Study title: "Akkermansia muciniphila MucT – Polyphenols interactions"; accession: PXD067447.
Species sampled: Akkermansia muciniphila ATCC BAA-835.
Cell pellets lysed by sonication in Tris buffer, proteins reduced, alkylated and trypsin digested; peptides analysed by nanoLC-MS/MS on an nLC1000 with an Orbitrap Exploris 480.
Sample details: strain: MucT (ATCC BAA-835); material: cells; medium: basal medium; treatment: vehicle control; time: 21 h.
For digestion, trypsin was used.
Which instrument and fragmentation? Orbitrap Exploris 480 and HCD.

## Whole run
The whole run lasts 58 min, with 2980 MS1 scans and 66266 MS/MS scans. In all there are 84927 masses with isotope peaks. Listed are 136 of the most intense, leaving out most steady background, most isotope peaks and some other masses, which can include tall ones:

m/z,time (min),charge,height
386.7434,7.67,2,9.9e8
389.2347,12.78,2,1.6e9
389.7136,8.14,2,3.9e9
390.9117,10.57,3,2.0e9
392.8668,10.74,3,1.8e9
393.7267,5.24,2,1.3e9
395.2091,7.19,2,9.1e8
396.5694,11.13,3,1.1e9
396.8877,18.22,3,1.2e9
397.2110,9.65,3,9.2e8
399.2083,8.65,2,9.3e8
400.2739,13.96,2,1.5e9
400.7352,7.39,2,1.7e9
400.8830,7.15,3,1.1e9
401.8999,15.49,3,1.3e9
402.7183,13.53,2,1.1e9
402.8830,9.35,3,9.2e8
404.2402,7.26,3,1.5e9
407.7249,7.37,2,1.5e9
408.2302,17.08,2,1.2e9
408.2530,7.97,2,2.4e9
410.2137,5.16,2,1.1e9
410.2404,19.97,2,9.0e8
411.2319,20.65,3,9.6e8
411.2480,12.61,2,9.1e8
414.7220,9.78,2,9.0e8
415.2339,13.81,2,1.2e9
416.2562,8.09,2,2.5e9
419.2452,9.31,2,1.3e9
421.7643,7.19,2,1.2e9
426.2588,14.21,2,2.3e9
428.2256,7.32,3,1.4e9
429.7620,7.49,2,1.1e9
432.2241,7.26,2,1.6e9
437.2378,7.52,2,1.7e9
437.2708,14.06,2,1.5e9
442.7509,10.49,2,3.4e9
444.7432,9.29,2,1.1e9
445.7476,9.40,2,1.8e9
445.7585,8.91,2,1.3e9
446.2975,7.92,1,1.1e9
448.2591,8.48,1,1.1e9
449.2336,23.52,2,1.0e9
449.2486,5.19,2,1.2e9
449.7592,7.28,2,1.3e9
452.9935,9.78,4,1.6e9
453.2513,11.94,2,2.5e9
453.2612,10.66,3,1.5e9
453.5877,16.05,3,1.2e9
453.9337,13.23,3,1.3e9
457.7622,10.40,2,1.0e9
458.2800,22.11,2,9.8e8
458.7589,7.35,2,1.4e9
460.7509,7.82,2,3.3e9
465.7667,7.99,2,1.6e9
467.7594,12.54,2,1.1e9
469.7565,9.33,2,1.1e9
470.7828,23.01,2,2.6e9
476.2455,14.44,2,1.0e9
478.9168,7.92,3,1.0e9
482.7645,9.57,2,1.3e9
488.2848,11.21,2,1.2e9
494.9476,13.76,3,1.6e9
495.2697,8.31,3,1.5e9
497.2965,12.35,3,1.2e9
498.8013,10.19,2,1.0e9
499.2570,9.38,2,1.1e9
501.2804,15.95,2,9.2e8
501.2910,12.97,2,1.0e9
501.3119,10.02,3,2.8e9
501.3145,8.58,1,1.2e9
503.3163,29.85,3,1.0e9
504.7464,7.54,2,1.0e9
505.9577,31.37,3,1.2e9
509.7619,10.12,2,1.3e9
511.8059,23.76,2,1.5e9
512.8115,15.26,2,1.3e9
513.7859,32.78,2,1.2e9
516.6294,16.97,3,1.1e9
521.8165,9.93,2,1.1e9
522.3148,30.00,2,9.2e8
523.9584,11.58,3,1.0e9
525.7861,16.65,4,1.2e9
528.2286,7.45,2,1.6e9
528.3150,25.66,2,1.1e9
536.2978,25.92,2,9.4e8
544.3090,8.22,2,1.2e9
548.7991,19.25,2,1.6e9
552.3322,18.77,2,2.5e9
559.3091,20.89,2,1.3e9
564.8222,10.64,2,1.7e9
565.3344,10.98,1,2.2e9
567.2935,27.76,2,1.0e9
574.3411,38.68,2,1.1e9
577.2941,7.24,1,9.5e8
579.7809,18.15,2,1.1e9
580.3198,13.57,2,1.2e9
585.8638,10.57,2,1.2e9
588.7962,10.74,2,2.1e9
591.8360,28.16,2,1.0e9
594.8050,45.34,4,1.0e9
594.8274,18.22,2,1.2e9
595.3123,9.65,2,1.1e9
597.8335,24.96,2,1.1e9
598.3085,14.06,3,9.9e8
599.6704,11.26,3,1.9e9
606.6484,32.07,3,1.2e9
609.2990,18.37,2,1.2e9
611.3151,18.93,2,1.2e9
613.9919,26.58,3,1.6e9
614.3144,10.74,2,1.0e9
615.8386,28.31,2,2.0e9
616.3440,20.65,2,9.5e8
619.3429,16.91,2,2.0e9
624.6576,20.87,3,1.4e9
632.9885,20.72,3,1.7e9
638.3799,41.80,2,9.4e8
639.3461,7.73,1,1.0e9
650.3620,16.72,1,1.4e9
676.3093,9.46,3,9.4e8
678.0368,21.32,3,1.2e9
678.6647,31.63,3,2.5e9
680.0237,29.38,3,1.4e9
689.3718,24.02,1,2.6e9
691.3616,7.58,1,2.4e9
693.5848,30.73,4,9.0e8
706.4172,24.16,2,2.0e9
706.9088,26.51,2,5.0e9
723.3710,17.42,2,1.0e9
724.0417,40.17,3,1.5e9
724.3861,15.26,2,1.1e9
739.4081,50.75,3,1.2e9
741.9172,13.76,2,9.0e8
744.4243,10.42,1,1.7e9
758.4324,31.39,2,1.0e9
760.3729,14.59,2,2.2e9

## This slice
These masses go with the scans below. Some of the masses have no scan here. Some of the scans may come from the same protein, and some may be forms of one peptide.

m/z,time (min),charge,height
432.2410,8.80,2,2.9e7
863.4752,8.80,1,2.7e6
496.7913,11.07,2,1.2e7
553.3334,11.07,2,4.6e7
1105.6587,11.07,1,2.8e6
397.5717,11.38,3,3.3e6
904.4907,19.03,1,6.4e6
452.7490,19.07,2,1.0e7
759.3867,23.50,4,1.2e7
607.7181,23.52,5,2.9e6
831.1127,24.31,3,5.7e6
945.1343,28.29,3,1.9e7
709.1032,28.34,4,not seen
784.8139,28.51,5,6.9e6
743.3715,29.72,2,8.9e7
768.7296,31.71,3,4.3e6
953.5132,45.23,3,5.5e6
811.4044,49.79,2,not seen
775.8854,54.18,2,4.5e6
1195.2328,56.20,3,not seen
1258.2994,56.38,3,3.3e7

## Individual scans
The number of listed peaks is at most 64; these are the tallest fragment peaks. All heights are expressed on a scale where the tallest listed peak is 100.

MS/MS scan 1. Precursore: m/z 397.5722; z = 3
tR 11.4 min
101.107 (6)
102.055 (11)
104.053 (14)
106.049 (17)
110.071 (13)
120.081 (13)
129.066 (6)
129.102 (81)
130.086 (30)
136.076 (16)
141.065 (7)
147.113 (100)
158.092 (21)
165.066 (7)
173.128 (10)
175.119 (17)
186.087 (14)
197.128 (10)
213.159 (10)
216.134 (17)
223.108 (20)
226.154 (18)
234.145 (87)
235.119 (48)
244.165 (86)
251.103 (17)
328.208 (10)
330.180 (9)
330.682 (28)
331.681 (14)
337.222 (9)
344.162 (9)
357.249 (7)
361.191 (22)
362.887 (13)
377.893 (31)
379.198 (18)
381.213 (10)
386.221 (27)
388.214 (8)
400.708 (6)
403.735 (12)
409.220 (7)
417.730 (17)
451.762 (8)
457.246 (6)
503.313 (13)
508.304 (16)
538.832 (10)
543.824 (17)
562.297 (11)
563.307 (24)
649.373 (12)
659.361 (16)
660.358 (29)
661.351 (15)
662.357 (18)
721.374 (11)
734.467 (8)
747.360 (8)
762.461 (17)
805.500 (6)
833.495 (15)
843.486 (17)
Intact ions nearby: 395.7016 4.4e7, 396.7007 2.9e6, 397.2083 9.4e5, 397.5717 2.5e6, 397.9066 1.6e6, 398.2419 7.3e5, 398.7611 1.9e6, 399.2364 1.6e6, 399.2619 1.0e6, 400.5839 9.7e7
Marked peaks: y1 +K at 147.113 | y2 +P at 244.165 | y3 +I at 357.249 | y8++ at 503.313 | y9++ +A at 538.832 | b2 +NA at 186.087 | b6 at 721.374 | b6++ at 361.191 | b7++ +I at 417.730 | y1-H2O at 129.102 | y1-NH3 at 130.086 | y2-H2O at 226.154 | b7-NH3++ at 409.220 | a2 at 158.092 | imm(K) at 101.107 | imm(E) at 102.055 | imm(H) at 110.071
Plausible peptides:
- NALRHEIIPK - 99%
From: tRNA(Ile)-lysidine synthase (tilS, B2UKX8)

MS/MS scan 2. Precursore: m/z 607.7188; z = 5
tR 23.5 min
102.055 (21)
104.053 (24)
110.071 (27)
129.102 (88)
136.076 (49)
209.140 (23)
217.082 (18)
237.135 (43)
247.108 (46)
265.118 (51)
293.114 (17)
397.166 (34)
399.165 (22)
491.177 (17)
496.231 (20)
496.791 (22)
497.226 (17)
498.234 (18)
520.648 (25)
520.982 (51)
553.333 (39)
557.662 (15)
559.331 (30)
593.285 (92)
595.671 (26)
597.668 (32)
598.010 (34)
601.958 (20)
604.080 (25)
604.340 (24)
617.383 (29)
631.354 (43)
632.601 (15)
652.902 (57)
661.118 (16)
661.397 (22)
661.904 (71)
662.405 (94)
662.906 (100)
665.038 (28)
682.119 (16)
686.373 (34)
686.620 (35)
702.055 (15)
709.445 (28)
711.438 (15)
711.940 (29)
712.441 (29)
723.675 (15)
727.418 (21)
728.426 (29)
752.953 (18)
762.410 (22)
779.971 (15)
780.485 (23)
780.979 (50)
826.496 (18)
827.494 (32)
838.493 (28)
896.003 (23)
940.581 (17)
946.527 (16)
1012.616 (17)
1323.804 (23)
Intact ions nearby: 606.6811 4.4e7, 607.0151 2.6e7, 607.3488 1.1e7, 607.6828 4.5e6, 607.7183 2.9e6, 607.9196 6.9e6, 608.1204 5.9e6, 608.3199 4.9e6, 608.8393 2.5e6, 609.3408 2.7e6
Marked peaks: y8++ at 496.791 | y9++ +I at 553.333 | y10++ +K at 617.383 | y11++ +A at 652.902 | y12++ +I at 709.445 | y13++ +S at 752.953 | y15++ +NG at 838.493 | y15+++ at 559.331 | y16++ +D at 896.003 | y16+++ at 597.668 | y17++ +T at 946.527 | y17+++ at 631.354 | y18+++ +T at 665.038 | y20+++ +YE at 762.410 | b2 +EY at 293.114 | b4-H2O at 491.177 | a1 at 102.055 | a2 at 265.118 | imm(H) at 110.071 | imm(Y) at 136.076
Plausible peptides:
- EYTDIKYETTDNGSIAKITINRPHVR - 90%
From: 1,4-dihydroxy-2-naphthoyl-CoA synthase (menB, B2UMY4)
Probable co-eluting peptide: MQHVPTIAIVGRPNVGK, charge 3, m/z 606.35; its peaks: b3 at 397.166 | b4 at 496.231 | b5 at 593.285 | y7 at 727.418 | y8 at 826.496

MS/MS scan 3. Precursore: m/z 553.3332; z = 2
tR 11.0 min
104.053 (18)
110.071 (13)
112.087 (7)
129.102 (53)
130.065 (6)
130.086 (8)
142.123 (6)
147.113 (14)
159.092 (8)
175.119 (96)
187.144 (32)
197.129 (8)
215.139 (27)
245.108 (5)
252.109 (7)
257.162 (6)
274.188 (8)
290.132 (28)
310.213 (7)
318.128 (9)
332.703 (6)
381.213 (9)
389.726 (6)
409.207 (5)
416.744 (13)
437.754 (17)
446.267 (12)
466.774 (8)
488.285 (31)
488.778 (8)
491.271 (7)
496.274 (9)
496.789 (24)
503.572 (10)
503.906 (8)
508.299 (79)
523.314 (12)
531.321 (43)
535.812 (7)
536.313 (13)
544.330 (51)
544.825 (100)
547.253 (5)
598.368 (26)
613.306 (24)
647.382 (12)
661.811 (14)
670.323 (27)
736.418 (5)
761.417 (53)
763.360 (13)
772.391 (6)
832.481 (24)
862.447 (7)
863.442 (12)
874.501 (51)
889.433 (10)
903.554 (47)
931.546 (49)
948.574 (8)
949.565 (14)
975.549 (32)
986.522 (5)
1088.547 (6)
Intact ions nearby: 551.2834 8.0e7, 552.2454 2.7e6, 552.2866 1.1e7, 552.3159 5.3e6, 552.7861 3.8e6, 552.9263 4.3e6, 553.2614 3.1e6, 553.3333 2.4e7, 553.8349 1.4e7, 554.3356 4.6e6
Marked peaks: y1 +R at 175.119 | y2 +V at 274.188 | y4 +PH at 508.299 | y5++ +R at 332.703 | y6++ +N at 389.726 | y7++ +I at 446.267 | y8++ +T at 496.789 | b2 +IT at 215.139 | b5 +INR at 598.368 | b7 +PH at 832.481 | b7++ at 416.744 | b8 +V at 931.546 | y2-NH3 at 257.162 | y4-NH3 at 491.271 | y6-NH3 at 761.417 | y6-NH3++ at 381.213 | y7-NH3 at 874.501 | y7-NH3++ at 437.754 | y8-NH3 at 975.549 | b2-H2O at 197.129 | b3-H2O at 310.213 | a2 at 187.144 | a8 at 903.554 | precursor-H2O++ at 544.330 | precursor-NH3++ at 544.825 | imm(H) at 110.071 | imm(R-NH3) at 112.087
Plausible peptides:
- ITINRPHVR - 99%
From: 1,4-dihydroxy-2-naphthoyl-CoA synthase (menB, B2UMY4)

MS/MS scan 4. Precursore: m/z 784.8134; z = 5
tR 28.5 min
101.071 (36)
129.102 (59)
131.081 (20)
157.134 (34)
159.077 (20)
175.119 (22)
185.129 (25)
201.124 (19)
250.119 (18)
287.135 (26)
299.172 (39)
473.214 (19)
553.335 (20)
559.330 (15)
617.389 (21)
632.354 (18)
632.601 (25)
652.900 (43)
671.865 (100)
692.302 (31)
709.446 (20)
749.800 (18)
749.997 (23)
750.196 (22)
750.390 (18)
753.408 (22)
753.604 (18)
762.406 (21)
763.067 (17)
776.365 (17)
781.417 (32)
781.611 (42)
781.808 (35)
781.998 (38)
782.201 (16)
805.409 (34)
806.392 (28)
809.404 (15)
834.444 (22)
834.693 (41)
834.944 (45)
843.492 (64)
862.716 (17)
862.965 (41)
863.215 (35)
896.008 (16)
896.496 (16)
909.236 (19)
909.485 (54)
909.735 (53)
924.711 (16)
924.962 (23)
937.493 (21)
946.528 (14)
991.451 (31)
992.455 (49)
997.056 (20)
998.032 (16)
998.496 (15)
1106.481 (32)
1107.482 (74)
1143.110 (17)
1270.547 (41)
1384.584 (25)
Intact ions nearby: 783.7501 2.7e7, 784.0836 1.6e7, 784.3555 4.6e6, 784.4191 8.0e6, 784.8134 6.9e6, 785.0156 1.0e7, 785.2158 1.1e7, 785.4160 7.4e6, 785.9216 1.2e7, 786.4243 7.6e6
Relative to scan 2, this peptide measures about 885.47 Da heavier. Recurring here: that scan's y9++, y10++, y11++, y12++, y15+++, y16++, y17++ and y20+++.
Marked peaks: y1 +R at 175.119 | y9++ at 553.335 | y10++ +K at 617.389 | y11++ +A at 652.900 | y12++ +I at 709.446 | y15+++ +NGS at 559.330 | y16++ +D at 896.008 | y17++ +T at 946.528 | y18++ +T at 997.056 | y20++ +YE at 1143.110 | y20+++ at 762.406 | b2 +SA at 159.077 | b3 +Q at 287.135 | b4 +W at 473.214 | b9-NH3 at 998.496 | a2 at 131.081 | precursor-NH3^5 at 781.417 | imm(Q) at 101.071 | precursor-NH3^5 M+1 at 781.611 | precursor-NH3^5 M+2 at 781.808
Plausible peptides:
- SAQWITAKEYTDIKYETTDNGSIAKITINRPHVR - 90%
From: 1,4-dihydroxy-2-naphthoyl-CoA synthase (menB, B2UMY4)
Probable co-eluting peptide: ALNYDGEIEQMER, charge 2, m/z 784.36; its peaks: b2 at 185.129 | b3 at 299.172 | y5 at 692.302 | y8 at 991.451 | y9 at 1106.481

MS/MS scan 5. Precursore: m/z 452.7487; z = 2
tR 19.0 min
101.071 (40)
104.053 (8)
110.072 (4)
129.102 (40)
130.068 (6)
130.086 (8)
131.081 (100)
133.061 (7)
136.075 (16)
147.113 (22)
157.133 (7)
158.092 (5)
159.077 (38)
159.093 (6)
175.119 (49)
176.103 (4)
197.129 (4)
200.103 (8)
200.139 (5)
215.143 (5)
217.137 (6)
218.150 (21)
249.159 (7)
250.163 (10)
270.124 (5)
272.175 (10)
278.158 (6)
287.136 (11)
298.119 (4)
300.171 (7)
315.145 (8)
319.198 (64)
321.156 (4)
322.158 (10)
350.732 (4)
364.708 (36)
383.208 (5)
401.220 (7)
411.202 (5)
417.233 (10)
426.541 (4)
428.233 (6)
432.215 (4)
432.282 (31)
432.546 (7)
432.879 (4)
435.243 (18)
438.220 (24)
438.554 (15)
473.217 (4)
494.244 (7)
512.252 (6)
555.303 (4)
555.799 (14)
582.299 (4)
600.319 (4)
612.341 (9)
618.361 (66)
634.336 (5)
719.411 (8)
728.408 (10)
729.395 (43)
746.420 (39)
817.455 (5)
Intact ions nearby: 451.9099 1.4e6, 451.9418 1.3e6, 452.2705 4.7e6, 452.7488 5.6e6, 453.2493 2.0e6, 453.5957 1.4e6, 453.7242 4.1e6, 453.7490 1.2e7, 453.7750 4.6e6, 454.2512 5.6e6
Compared with scan 4, this peptide measures about 3015.55 Da lighter. Shared peaks include scan 4's b2, b3 and b4.
Marked peaks: y1 +K at 147.113 | y2 +A at 218.150 | y3 +T at 319.198 | y4 +I at 432.282 | y5 +W at 618.361 | y6 +Q at 746.420 | y7 +A at 817.455 | b2 +SA at 159.077 | b3 +Q at 287.136 | b4 +W at 473.217 | y1-H2O at 129.102 | y1-NH3 at 130.086 | y2-H2O at 200.139 | y6-H2O at 728.408 | y6-NH3 at 729.395 | y6-H2O++ at 364.708 | a2 at 131.081 | internal AQ at 200.103 | internal WI-CO at 272.175 | internal WI at 300.171 | internal QW at 315.145 | internal WIT-H2O at 383.208 | internal WIT at 401.220 | imm(Q) at 101.071 | imm(W) at 159.093
Plausible peptides:
- SAQWITAK - 99%
From: 1,4-dihydroxy-2-naphthoyl-CoA synthase (menB, B2UMY4)

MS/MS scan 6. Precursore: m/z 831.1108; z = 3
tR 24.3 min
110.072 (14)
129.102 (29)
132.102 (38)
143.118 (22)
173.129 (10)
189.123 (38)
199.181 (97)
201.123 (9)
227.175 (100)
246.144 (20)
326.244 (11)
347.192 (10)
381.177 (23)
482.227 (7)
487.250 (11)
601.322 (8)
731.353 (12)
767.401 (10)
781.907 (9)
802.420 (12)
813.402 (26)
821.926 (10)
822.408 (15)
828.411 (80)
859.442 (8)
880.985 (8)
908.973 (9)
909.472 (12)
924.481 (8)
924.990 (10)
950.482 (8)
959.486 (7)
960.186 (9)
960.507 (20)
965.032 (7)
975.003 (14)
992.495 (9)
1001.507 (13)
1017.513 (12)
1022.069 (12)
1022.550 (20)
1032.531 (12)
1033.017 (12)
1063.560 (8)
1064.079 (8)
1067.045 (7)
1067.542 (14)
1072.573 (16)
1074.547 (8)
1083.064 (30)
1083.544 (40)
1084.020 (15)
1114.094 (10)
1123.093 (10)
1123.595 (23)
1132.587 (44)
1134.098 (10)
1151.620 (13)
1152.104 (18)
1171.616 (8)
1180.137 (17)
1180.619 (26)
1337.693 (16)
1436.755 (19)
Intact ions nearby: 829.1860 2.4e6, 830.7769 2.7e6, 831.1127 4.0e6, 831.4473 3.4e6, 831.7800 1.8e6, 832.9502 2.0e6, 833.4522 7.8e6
Marked peaks: y1 +I at 132.102 | y2 +G at 189.123 | y3 +G at 246.144 | y4 +T at 347.192 | y8 at 731.353 | y9 +P at 828.411 | y18++ at 924.990 | y20++ +DT at 1033.017 | y21++ +T at 1083.544 | b2 +LL at 227.175 | b3 +V at 326.244 | b16++ at 880.985 | b18++ +PA at 965.032 | b19++ +D at 1022.550 | b21++ +TT at 1123.595 | b22++ +G at 1152.104 | b23++ +G at 1180.619 | y21-H2O++ at 1074.547 | b20-H2O++ at 1064.079 | b23-H2O++ at 1171.616 | a2 at 199.181 | internal VT-CO at 173.129 | internal VT at 201.123 | internal PPAD at 381.177 | internal PPADT at 482.227
Plausible peptides:
- LLVTDTPRPVN(+0.98)KAEQPPADTTGGI - 55%
- LLVTDTPRPVNKAEQPPADTTGGI picked at isotope +1 - 25%
- LLVTDTPRPVNKAEQ(+0.98)PPADTTGGI - 10%
The 1 Da shift has two readings: isotope or deamidation.
From: tRNA(Ile)-lysidine synthase (tilS, B2UKX8)

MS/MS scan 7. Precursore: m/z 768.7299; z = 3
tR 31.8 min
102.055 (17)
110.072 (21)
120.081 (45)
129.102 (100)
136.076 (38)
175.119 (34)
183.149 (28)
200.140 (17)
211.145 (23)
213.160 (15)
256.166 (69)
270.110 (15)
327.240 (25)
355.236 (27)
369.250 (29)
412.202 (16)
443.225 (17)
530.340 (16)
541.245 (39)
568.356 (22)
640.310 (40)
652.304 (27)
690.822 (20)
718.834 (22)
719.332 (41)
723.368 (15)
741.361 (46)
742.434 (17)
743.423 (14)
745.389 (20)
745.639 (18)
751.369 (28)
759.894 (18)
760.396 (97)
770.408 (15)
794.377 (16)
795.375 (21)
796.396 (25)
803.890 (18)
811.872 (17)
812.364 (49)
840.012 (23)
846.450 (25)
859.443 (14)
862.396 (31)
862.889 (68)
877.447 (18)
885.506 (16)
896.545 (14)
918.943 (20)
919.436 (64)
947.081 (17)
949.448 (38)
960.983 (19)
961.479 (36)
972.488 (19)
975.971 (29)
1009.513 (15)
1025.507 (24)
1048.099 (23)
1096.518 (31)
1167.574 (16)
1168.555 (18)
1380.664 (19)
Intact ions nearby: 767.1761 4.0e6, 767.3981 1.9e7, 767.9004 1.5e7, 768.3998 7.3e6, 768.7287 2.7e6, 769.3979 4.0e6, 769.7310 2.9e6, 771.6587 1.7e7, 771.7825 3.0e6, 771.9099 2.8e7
Marked peaks: y1 +R at 175.119 | y4 +QKV at 530.340 | y8 at 846.450 | y9 +C at 949.448 | y10 +F at 1096.518 | y11 +A at 1167.574 | y14++ +GPD at 718.834 | y16++ +GE at 811.872 | y17++ +T at 862.396 | y18++ +L at 918.943 | b3 +VGV at 256.166 | b4 +V at 355.236 | a2 at 129.102 | a4 at 327.240 | internal GPD at 270.110 | internal GVVI at 369.250 | imm(E) at 102.055 | imm(F) at 120.081
Plausible peptides:
- VGVVILTGEGPDAFCSGGDQKVR - 99%
From: 1,4-dihydroxy-2-naphthoyl-CoA synthase (menB, B2UMY4)

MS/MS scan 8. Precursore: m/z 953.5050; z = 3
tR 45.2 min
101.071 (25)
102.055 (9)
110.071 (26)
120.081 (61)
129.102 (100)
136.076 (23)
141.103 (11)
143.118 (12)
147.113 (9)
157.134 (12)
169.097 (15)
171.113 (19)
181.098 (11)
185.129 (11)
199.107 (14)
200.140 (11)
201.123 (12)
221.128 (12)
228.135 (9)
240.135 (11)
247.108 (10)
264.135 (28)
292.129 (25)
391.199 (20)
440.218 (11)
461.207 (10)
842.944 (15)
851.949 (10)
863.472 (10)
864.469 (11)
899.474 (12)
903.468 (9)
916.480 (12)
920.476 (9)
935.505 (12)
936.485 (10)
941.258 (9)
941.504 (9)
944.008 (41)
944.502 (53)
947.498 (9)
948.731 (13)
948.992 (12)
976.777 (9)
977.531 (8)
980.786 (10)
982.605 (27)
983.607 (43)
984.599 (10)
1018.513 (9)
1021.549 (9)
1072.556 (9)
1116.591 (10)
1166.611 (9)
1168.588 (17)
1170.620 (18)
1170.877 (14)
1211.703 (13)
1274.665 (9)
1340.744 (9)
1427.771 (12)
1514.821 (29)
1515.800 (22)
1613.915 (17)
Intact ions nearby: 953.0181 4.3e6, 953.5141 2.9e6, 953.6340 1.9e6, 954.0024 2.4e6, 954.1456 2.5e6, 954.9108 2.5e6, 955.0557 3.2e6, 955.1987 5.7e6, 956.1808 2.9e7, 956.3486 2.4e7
Marked peaks: -
Plausible peptides: no reliable match

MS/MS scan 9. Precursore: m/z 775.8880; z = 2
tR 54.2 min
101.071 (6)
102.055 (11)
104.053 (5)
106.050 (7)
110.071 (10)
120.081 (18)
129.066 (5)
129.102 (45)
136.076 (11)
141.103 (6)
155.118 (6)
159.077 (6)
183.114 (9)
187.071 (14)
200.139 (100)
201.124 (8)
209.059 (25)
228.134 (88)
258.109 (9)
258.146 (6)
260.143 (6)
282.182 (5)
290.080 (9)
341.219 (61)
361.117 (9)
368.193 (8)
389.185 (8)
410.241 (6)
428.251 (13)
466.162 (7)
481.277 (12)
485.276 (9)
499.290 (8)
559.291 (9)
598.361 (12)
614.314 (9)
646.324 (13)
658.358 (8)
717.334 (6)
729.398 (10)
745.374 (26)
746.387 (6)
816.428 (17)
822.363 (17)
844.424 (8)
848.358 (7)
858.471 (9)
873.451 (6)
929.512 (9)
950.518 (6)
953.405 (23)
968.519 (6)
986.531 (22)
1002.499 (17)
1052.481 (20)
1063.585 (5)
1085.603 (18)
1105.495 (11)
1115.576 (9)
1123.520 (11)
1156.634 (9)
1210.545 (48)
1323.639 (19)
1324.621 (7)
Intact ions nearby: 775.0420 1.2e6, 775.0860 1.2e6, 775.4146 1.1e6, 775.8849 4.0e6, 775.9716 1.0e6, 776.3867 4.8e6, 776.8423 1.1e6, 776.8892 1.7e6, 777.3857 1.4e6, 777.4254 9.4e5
Marked peaks: y1 +S at 106.050 | y2 +C at 209.059 | y5 +AGE at 466.162 | y8 +KEV at 822.363 | y9 +M at 953.405 | y10 +V at 1052.481 | y11 +A at 1123.520 | y12 +S at 1210.545 | y13 +I at 1323.639 | b2 +NL at 228.134 | b3 +I at 341.219 | b4 +S at 428.251 | b5 +A at 499.290 | b6 +V at 598.361 | b7 +M at 729.398 | b9 +KE at 986.531 | b10 +V at 1085.603 | b11 +A at 1156.634 | y11-H2O at 1105.495 | b4-H2O at 410.241 | b5-H2O at 481.277 | b9-H2O at 968.519 | a2 at 200.139 | internal AG-CO at 101.071 | internal AG at 129.066 | internal SA at 159.077 | internal IS-H2O at 183.114 | internal GE at 187.071 | internal IS at 201.124 | internal AGE at 258.109 | internal KE at 258.146 | internal MK at 260.143 | internal GEC at 290.080 | internal AGEC at 361.117 | internal MKE at 389.185 | imm(E) at 102.055 | imm(M) at 104.053
Plausible peptides:
- NLISAVMKEVAGECS - 90%
From: Beta-lactamase (Amuc_0106, B2ULQ7)

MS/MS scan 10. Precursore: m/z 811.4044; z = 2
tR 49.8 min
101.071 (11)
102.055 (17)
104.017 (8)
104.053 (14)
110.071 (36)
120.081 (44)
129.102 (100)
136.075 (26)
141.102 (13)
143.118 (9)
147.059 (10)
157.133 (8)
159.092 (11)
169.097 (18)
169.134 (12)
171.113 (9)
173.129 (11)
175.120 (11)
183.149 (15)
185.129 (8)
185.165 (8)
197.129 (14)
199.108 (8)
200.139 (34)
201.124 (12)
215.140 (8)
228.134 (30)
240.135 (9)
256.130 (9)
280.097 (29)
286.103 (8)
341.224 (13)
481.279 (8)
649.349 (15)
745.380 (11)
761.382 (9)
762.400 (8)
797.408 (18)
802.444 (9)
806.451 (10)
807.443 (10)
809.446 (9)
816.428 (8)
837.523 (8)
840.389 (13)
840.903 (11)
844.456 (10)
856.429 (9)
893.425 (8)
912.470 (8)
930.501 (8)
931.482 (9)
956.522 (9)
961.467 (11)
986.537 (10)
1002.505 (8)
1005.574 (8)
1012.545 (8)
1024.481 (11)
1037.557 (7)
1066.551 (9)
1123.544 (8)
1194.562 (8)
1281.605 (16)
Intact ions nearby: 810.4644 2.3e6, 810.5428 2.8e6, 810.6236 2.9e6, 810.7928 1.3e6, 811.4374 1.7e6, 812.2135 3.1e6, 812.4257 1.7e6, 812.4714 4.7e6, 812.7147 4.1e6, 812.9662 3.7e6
Marked peaks: y2 +C(+71.04)S at 280.097 | y8 at 893.425 | y11 +AVM at 1194.562 | y12 +S at 1281.605 | b2 +NL at 228.134 | b3 +I at 341.224 | b9 at 986.537 | y14-H2O++ at 745.380 | b5-H2O at 481.279 | a2 at 200.139 | imm(E) at 102.055 | imm(M) at 104.053
Plausible peptides:
- NLISAVMKEVAGEC(+71.04)S - 40%
From: Beta-lactamase (Amuc_0106, B2ULQ7), if the peptide is right

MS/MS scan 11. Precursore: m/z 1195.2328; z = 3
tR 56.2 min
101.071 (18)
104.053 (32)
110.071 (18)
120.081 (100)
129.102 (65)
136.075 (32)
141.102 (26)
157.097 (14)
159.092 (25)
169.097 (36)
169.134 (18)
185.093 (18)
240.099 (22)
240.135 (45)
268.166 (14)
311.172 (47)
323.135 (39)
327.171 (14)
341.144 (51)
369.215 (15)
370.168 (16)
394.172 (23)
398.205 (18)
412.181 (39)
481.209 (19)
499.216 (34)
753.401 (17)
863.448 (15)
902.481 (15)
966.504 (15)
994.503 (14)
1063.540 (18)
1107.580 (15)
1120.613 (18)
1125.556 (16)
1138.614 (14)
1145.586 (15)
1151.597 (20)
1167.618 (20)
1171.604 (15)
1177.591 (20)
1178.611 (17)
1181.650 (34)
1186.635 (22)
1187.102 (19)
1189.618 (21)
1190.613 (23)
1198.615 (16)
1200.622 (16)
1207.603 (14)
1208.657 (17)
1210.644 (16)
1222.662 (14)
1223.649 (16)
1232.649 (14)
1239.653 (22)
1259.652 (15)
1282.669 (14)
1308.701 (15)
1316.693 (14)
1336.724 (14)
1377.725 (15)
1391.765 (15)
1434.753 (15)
Marked peaks: -
Plausible peptides: unassigned

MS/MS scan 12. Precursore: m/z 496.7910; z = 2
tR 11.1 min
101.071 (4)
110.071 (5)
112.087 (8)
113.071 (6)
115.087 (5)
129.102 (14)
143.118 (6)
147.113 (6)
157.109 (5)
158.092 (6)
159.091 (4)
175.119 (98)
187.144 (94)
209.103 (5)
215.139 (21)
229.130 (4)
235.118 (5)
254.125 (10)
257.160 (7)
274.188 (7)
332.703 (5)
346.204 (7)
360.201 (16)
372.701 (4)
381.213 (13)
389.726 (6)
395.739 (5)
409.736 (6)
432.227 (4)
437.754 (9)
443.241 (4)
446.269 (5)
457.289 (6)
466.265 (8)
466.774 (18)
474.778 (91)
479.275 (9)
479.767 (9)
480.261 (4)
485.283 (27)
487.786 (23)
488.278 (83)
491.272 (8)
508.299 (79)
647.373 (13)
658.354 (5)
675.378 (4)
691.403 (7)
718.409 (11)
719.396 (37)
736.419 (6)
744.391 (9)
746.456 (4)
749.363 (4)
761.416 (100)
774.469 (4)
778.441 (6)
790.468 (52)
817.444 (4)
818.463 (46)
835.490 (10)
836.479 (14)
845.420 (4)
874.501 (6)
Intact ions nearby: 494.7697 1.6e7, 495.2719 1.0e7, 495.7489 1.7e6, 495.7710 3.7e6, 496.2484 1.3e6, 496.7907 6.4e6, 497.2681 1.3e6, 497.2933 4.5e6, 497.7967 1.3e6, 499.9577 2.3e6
Compared with scan 3, the neutral mass is about 113.08 Da lighter. The two peak together, so the shorter may have broken off the longer in the ion source. The peaks in common include that scan's y1, y2, y4, y5++, y6++ and y7++. Moved by the same mass, divided by the ion's charge: that scan's b5 to 485.283 (b4 here), b7 to 719.396 (b6 here), b7++ to 360.201 (b6++ here), b8 to 818.463 (b7 here).
Marked peaks: y1 +R at 175.119 | y2 +V at 274.188 | y4 +PH at 508.299 | y5++ +R at 332.703 | y6 +N at 778.441 | y6++ at 389.726 | y7++ +I at 446.269 | b2 +TI at 215.139 | b4 +NR at 485.283 | b6 +PH at 719.396 | b6++ at 360.201 | b7 +V at 818.463 | b7++ at 409.736 | y1-H2O at 157.109 | y1-NH3 at 158.092 | y2-NH3 at 257.160 | y4-NH3 at 491.272 | y5-NH3 at 647.373 | y6-NH3 at 761.416 | y6-NH3++ at 381.213 | y7-NH3 at 874.501 | y7-NH3++ at 437.754 | a2 at 187.144 | a4 at 457.289 | a6 at 691.403 | a7 at 790.468 | precursor-H2O++ at 487.786 | precursor-NH3++ at 488.278 | internal PH at 235.118 | imm(H) at 110.071 | imm(R-NH3) at 112.087
Plausible peptides:
- TINRPHVR - 99%
From: 1,4-dihydroxy-2-naphthoyl-CoA synthase (menB, B2UMY4)

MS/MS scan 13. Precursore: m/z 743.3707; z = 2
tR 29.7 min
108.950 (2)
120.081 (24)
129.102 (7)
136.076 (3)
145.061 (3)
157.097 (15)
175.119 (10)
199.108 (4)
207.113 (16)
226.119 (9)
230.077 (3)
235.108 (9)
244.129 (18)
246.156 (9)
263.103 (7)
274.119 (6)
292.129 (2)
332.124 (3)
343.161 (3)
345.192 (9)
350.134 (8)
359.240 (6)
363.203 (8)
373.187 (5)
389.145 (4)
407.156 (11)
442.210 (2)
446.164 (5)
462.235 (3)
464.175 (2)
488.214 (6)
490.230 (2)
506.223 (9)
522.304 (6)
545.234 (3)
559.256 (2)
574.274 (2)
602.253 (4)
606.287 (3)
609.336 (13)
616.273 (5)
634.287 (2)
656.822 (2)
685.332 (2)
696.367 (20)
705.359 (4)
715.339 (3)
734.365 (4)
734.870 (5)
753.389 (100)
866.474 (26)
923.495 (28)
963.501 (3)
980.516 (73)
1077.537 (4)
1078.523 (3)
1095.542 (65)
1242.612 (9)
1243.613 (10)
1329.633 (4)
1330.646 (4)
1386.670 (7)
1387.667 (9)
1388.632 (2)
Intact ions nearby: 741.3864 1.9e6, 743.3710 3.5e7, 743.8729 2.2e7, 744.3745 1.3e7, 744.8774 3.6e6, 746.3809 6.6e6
Marked peaks: y1 +R at 175.119 | y2 +A at 246.156 | y3 +L at 359.240 | y4 +Y at 522.304 | y5 +S at 609.336 | y6 +S at 696.367 | y7 +G at 753.389 | y8 +L at 866.474 | y9 +G at 923.495 | y10 +G at 980.516 | y11 +D at 1095.542 | y12 +F at 1242.612 | y13 +S at 1329.633 | y14 +G at 1386.670 | b2 +VG at 157.097 | b3 +S at 244.129 | b5 +FD at 506.223 | y11-H2O at 1077.537 | y11-NH3 at 1078.523 | b3-H2O at 226.119 | b4-H2O at 373.187 | b5-H2O at 488.214 | b6-H2O at 545.234 | b7-H2O at 602.253 | b8-H2O at 715.339 | a2 at 129.102 | precursor-H2O++ at 734.365 | internal GS at 145.061 | internal SF-CO at 207.113 | internal DGG at 230.077 | internal SF at 235.108 | internal FD at 263.103 | internal GSF-H2O at 274.119 | internal GSF at 292.129 | internal SFD-H2O at 332.124 | internal DGGL at 343.161 | internal SFD at 350.134 | internal GSFD at 407.156 | imm(F) at 120.081 | imm(Y) at 136.076 | precursor-H2O++ M+1 at 734.870 | y12 M+1 at 1243.613 | y13 M+1 at 1330.646 | y14 M+1 at 1387.667
Plausible peptides:
- VGSFDGGLGSSYLAR - 99%
From: 1,4-dihydroxy-2-naphthoyl-CoA synthase (menB, B2UMY4)

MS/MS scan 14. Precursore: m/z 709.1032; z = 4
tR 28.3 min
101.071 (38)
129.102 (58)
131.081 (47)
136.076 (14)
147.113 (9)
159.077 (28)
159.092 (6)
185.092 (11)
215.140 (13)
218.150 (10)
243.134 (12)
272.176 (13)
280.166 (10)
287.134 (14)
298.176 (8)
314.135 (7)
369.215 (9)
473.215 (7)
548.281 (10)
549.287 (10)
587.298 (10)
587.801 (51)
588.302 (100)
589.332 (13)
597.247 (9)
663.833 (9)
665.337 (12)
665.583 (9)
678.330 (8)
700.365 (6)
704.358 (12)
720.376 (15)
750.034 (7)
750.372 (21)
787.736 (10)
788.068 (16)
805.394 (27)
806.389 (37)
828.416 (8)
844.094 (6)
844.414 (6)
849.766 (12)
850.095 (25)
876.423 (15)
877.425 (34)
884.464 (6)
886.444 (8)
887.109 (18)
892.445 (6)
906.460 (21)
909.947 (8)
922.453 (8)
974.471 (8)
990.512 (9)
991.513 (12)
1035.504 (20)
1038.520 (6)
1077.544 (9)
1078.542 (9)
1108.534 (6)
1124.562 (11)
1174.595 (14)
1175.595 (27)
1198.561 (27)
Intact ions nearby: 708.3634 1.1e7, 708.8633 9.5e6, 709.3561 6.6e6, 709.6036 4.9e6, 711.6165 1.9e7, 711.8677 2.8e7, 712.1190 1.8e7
Compared with scan 4, this peptide measures about 1086.65 Da lighter. The peaks in common include scan 4's b2, b3 and b4.
Marked peaks: y1 +K at 147.113 | y2 +A at 218.150 | y6 at 589.332 | y7 +D at 704.358 | y8 +T at 805.394 | y9 +T at 906.460 | y10 +E at 1035.504 | y11 +Y at 1198.561 | y12++ +K at 663.833 | y13++ +I at 720.376 | y15++ +TD at 828.416 | y16++ +Y at 909.947 | y17++ +E at 974.471 | y18++ +K at 1038.520 | y20++ +TA at 1124.562 | y20+++ at 750.034 | y21+++ +I at 787.736 | y22+++ +W at 849.766 | y23+++ +Q at 892.445 | b2 +SA at 159.077 | b3 +Q at 287.134 | b4 +W at 473.215 | y1-H2O at 129.102 | a2 at 131.081 | imm(Q) at 101.071 | imm(Y) at 136.076 | imm(W) at 159.092 | y21+++ M+1 at 788.068 | y22+++ M+1 at 850.095
Plausible peptides:
- SAQWITAKEYTDIKYETTDNGSIAK - 99%
From: 1,4-dihydroxy-2-naphthoyl-CoA synthase (menB, B2UMY4)

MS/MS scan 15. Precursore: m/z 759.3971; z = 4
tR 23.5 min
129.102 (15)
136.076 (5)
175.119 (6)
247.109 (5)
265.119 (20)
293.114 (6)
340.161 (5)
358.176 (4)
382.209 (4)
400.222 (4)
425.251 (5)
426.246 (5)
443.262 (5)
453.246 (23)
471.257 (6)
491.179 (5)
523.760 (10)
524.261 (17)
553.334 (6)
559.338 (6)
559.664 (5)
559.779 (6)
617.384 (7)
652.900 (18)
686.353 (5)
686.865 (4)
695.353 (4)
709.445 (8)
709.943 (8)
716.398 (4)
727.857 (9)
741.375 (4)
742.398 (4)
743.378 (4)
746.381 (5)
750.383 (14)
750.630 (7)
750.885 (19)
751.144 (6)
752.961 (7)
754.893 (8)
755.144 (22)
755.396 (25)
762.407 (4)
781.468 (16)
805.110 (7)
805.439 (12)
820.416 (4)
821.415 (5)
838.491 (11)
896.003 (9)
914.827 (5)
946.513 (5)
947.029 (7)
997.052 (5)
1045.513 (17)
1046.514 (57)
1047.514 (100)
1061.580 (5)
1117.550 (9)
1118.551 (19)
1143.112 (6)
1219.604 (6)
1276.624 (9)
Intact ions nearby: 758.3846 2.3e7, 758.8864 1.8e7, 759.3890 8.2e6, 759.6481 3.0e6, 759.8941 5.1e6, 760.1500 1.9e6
Same neutral mass as scan 2, at another charge and at about the same time. The peaks in common include that scan's y10++, y11++, y12++, y13++, y15++, y15+++, y16++ and y20+++.
Marked peaks: y1 +R at 175.119 | y9++ at 553.334 | y10++ +K at 617.384 | y11++ +A at 652.900 | y12++ +I at 709.445 | y13++ +S at 752.961 | y14++ +G at 781.468 | y15++ +N at 838.491 | y15+++ at 559.338 | y16++ +D at 896.003 | y18++ +TT at 997.052 | y19++ +E at 1061.580 | y20++ +Y at 1143.112 | y20+++ at 762.407 | y21+++ +K at 805.110 | y24+++ +TDI at 914.827 | b2 +EY at 293.114 | b4-H2O at 491.179 | a2 at 265.119 | precursor-H2O++++ at 754.893 | precursor-NH3++++ at 755.144 | imm(Y) at 136.076 | y12++ M+1 at 709.943 | precursor-NH3++++ M+1 at 755.396 | y21+++ M+1 at 805.439
Plausible peptides:
- EYTDIKYETTDNGSIAKITINRPHVR - 99%
From: 1,4-dihydroxy-2-naphthoyl-CoA synthase (menB, B2UMY4)

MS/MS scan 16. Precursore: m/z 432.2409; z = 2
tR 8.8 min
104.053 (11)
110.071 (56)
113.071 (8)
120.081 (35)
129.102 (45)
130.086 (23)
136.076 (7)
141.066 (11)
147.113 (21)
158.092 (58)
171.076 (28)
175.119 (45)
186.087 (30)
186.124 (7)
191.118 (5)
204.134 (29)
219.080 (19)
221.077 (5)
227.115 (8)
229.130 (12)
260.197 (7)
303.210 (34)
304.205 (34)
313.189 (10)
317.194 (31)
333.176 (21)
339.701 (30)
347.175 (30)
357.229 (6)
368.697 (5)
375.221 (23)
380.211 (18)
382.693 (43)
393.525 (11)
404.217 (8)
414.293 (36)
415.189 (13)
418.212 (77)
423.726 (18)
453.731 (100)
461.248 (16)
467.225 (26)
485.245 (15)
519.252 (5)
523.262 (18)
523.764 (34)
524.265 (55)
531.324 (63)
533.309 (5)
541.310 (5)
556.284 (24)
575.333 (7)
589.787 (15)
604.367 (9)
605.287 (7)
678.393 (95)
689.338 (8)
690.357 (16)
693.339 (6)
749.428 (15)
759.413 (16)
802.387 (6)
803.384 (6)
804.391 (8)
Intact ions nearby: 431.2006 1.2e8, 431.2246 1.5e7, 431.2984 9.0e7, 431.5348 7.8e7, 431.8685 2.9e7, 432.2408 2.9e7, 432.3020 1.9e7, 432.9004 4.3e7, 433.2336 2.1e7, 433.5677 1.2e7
Marked peaks: y1 +R at 175.119 | y2 +K at 303.210 | y4 +VE at 531.324 | y5 +F at 678.393 | y5++ at 339.701 | y6 +A at 749.428 | y6++ at 375.221 | b2 +NA at 186.087 | a2 at 158.092 | precursor-NH3++ at 423.726 | imm(F) at 120.081
Plausible peptides:
- NAFVEKR - 95%
From: 1,4-dihydroxy-2-naphthoyl-CoA synthase (menB, B2UMY4)
Probable co-eluting peptide: ARQEAHAAAMIK, charge 3, m/z 432.90; its peaks: y1 at 147.113 | y2 at 260.197 | b4 at 485.245 | y5 at 533.309 | b5 at 556.284 | b6 at 693.339

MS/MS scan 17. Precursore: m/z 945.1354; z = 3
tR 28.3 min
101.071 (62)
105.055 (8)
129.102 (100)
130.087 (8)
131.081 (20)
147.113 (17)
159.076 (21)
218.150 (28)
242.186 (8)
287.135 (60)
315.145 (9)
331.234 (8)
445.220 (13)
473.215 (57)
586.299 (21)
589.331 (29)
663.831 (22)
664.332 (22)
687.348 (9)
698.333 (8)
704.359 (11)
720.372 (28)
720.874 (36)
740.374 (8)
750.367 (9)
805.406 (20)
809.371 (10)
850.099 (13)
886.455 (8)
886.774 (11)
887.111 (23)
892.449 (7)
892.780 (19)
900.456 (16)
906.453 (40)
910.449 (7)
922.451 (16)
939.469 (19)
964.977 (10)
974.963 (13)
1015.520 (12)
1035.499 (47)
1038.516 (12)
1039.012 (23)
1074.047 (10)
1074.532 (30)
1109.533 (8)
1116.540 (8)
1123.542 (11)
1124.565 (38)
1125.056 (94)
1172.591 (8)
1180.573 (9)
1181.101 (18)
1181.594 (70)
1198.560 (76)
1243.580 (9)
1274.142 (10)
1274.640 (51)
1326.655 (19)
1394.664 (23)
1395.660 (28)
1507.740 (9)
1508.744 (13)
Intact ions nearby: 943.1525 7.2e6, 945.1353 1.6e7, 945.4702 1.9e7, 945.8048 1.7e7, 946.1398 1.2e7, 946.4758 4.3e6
The same neutral mass as scan 14, in a different charge state and at about the same time. The peaks in common include that scan's y8, y9, y10, y11, y12++, y13++, y18++ and y23+++.
Marked peaks: y1 +K at 147.113 | y2 +A at 218.150 | y3 +I at 331.234 | y6 +NGS at 589.331 | y7 +D at 704.359 | y8 +T at 805.406 | y9 +T at 906.453 | y10 +E at 1035.499 | y11 +Y at 1198.560 | y12 +K at 1326.655 | y12++ at 663.831 | y13++ +I at 720.372 | y18++ at 1038.516 | y21++ +ITA at 1181.101 | y22++ +W at 1274.142 | y23+++ +Q at 892.449 | b2 +SA at 159.076 | b3 +Q at 287.135 | b4 +W at 473.215 | b5 +I at 586.299 | b6 +T at 687.348 | b9 +AKE at 1015.520 | b12 +YTD at 1394.664 | b13 +I at 1507.740 | y1-H2O at 129.102 | y1-NH3 at 130.087 | y9-NH3++ at 445.220 | y21-NH3++ at 1172.591 | b7-H2O at 740.374 | b22-NH3++ at 1243.580 | a2 at 131.081 | precursor-NH3+++ at 939.469 | internal IK at 242.186 | internal QW at 315.145 | imm(Q) at 101.071 | y12++ M+1 at 664.332 | y13++ M+1 at 720.874 | y23+++ M+1 at 892.780 | y18++ M+1 at 1039.012 | b12 M+1 at 1395.660 | b13 M+1 at 1508.744
Plausible peptides:
- SAQWITAKEYTDIKYETTDNGSIAK - 99%
From: 1,4-dihydroxy-2-naphthoyl-CoA synthase (menB, B2UMY4)

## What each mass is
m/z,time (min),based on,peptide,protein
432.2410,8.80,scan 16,NAFVEKR,menB
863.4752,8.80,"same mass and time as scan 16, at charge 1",NAFVEKR,menB
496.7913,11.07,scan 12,TINRPHVR,menB
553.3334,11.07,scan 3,ITINRPHVR,menB
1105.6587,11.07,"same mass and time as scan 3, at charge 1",ITINRPHVR,menB
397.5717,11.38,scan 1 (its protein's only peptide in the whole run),NALRHEIIPK,tilS (rests on one peptide)
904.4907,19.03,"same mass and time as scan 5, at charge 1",SAQWITAK,menB
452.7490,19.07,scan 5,SAQWITAK,menB
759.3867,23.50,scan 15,EYTDIKYETTDNGSIAKITINRPHVR,menB
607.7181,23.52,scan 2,EYTDIKYETTDNGSIAKITINRPHVR,menB
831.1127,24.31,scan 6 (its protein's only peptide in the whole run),LLVTDTPRPVN(+0.98)KAEQPPADTTGGI (uncertain),tilS (rests on one peptide)
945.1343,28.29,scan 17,SAQWITAKEYTDIKYETTDNGSIAK,menB
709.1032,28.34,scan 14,SAQWITAKEYTDIKYETTDNGSIAK,menB
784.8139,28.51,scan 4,SAQWITAKEYTDIKYETTDNGSIAKITINRPHVR,menB
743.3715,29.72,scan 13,VGSFDGGLGSSYLAR,menB
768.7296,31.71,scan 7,VGVVILTGEGPDAFCSGGDQKVR,menB
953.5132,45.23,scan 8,unlabelled,-
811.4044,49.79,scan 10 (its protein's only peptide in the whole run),NLISAVMKEVAGEC(+71.04)S (only a guess),"Beta-lactamase (B2ULQ7), if the peptide is right (rests on one peptide)"
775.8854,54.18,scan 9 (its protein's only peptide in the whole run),NLISAVMKEVAGECS,Beta-lactamase (B2ULQ7) (rests on one peptide)
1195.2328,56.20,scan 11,unlabelled,-
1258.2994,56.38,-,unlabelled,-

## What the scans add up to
- Scans 1 and 6: 2 peptides of tRNA(Ile)-lysidine synthase (tilS, B2UKX8). These scans cover residues 195-204 and 311-334 of its 334 residues.
- Scans 2, 3, 4, 5, 7, 12, 13, 14, 15, 16 and 17: 9 peptides of 1,4-dihydroxy-2-naphthoyl-CoA synthase (menB, B2UMY4). These scans cover residues 2-35, 59-81, 148-162 and 257-263 of its 274 residues.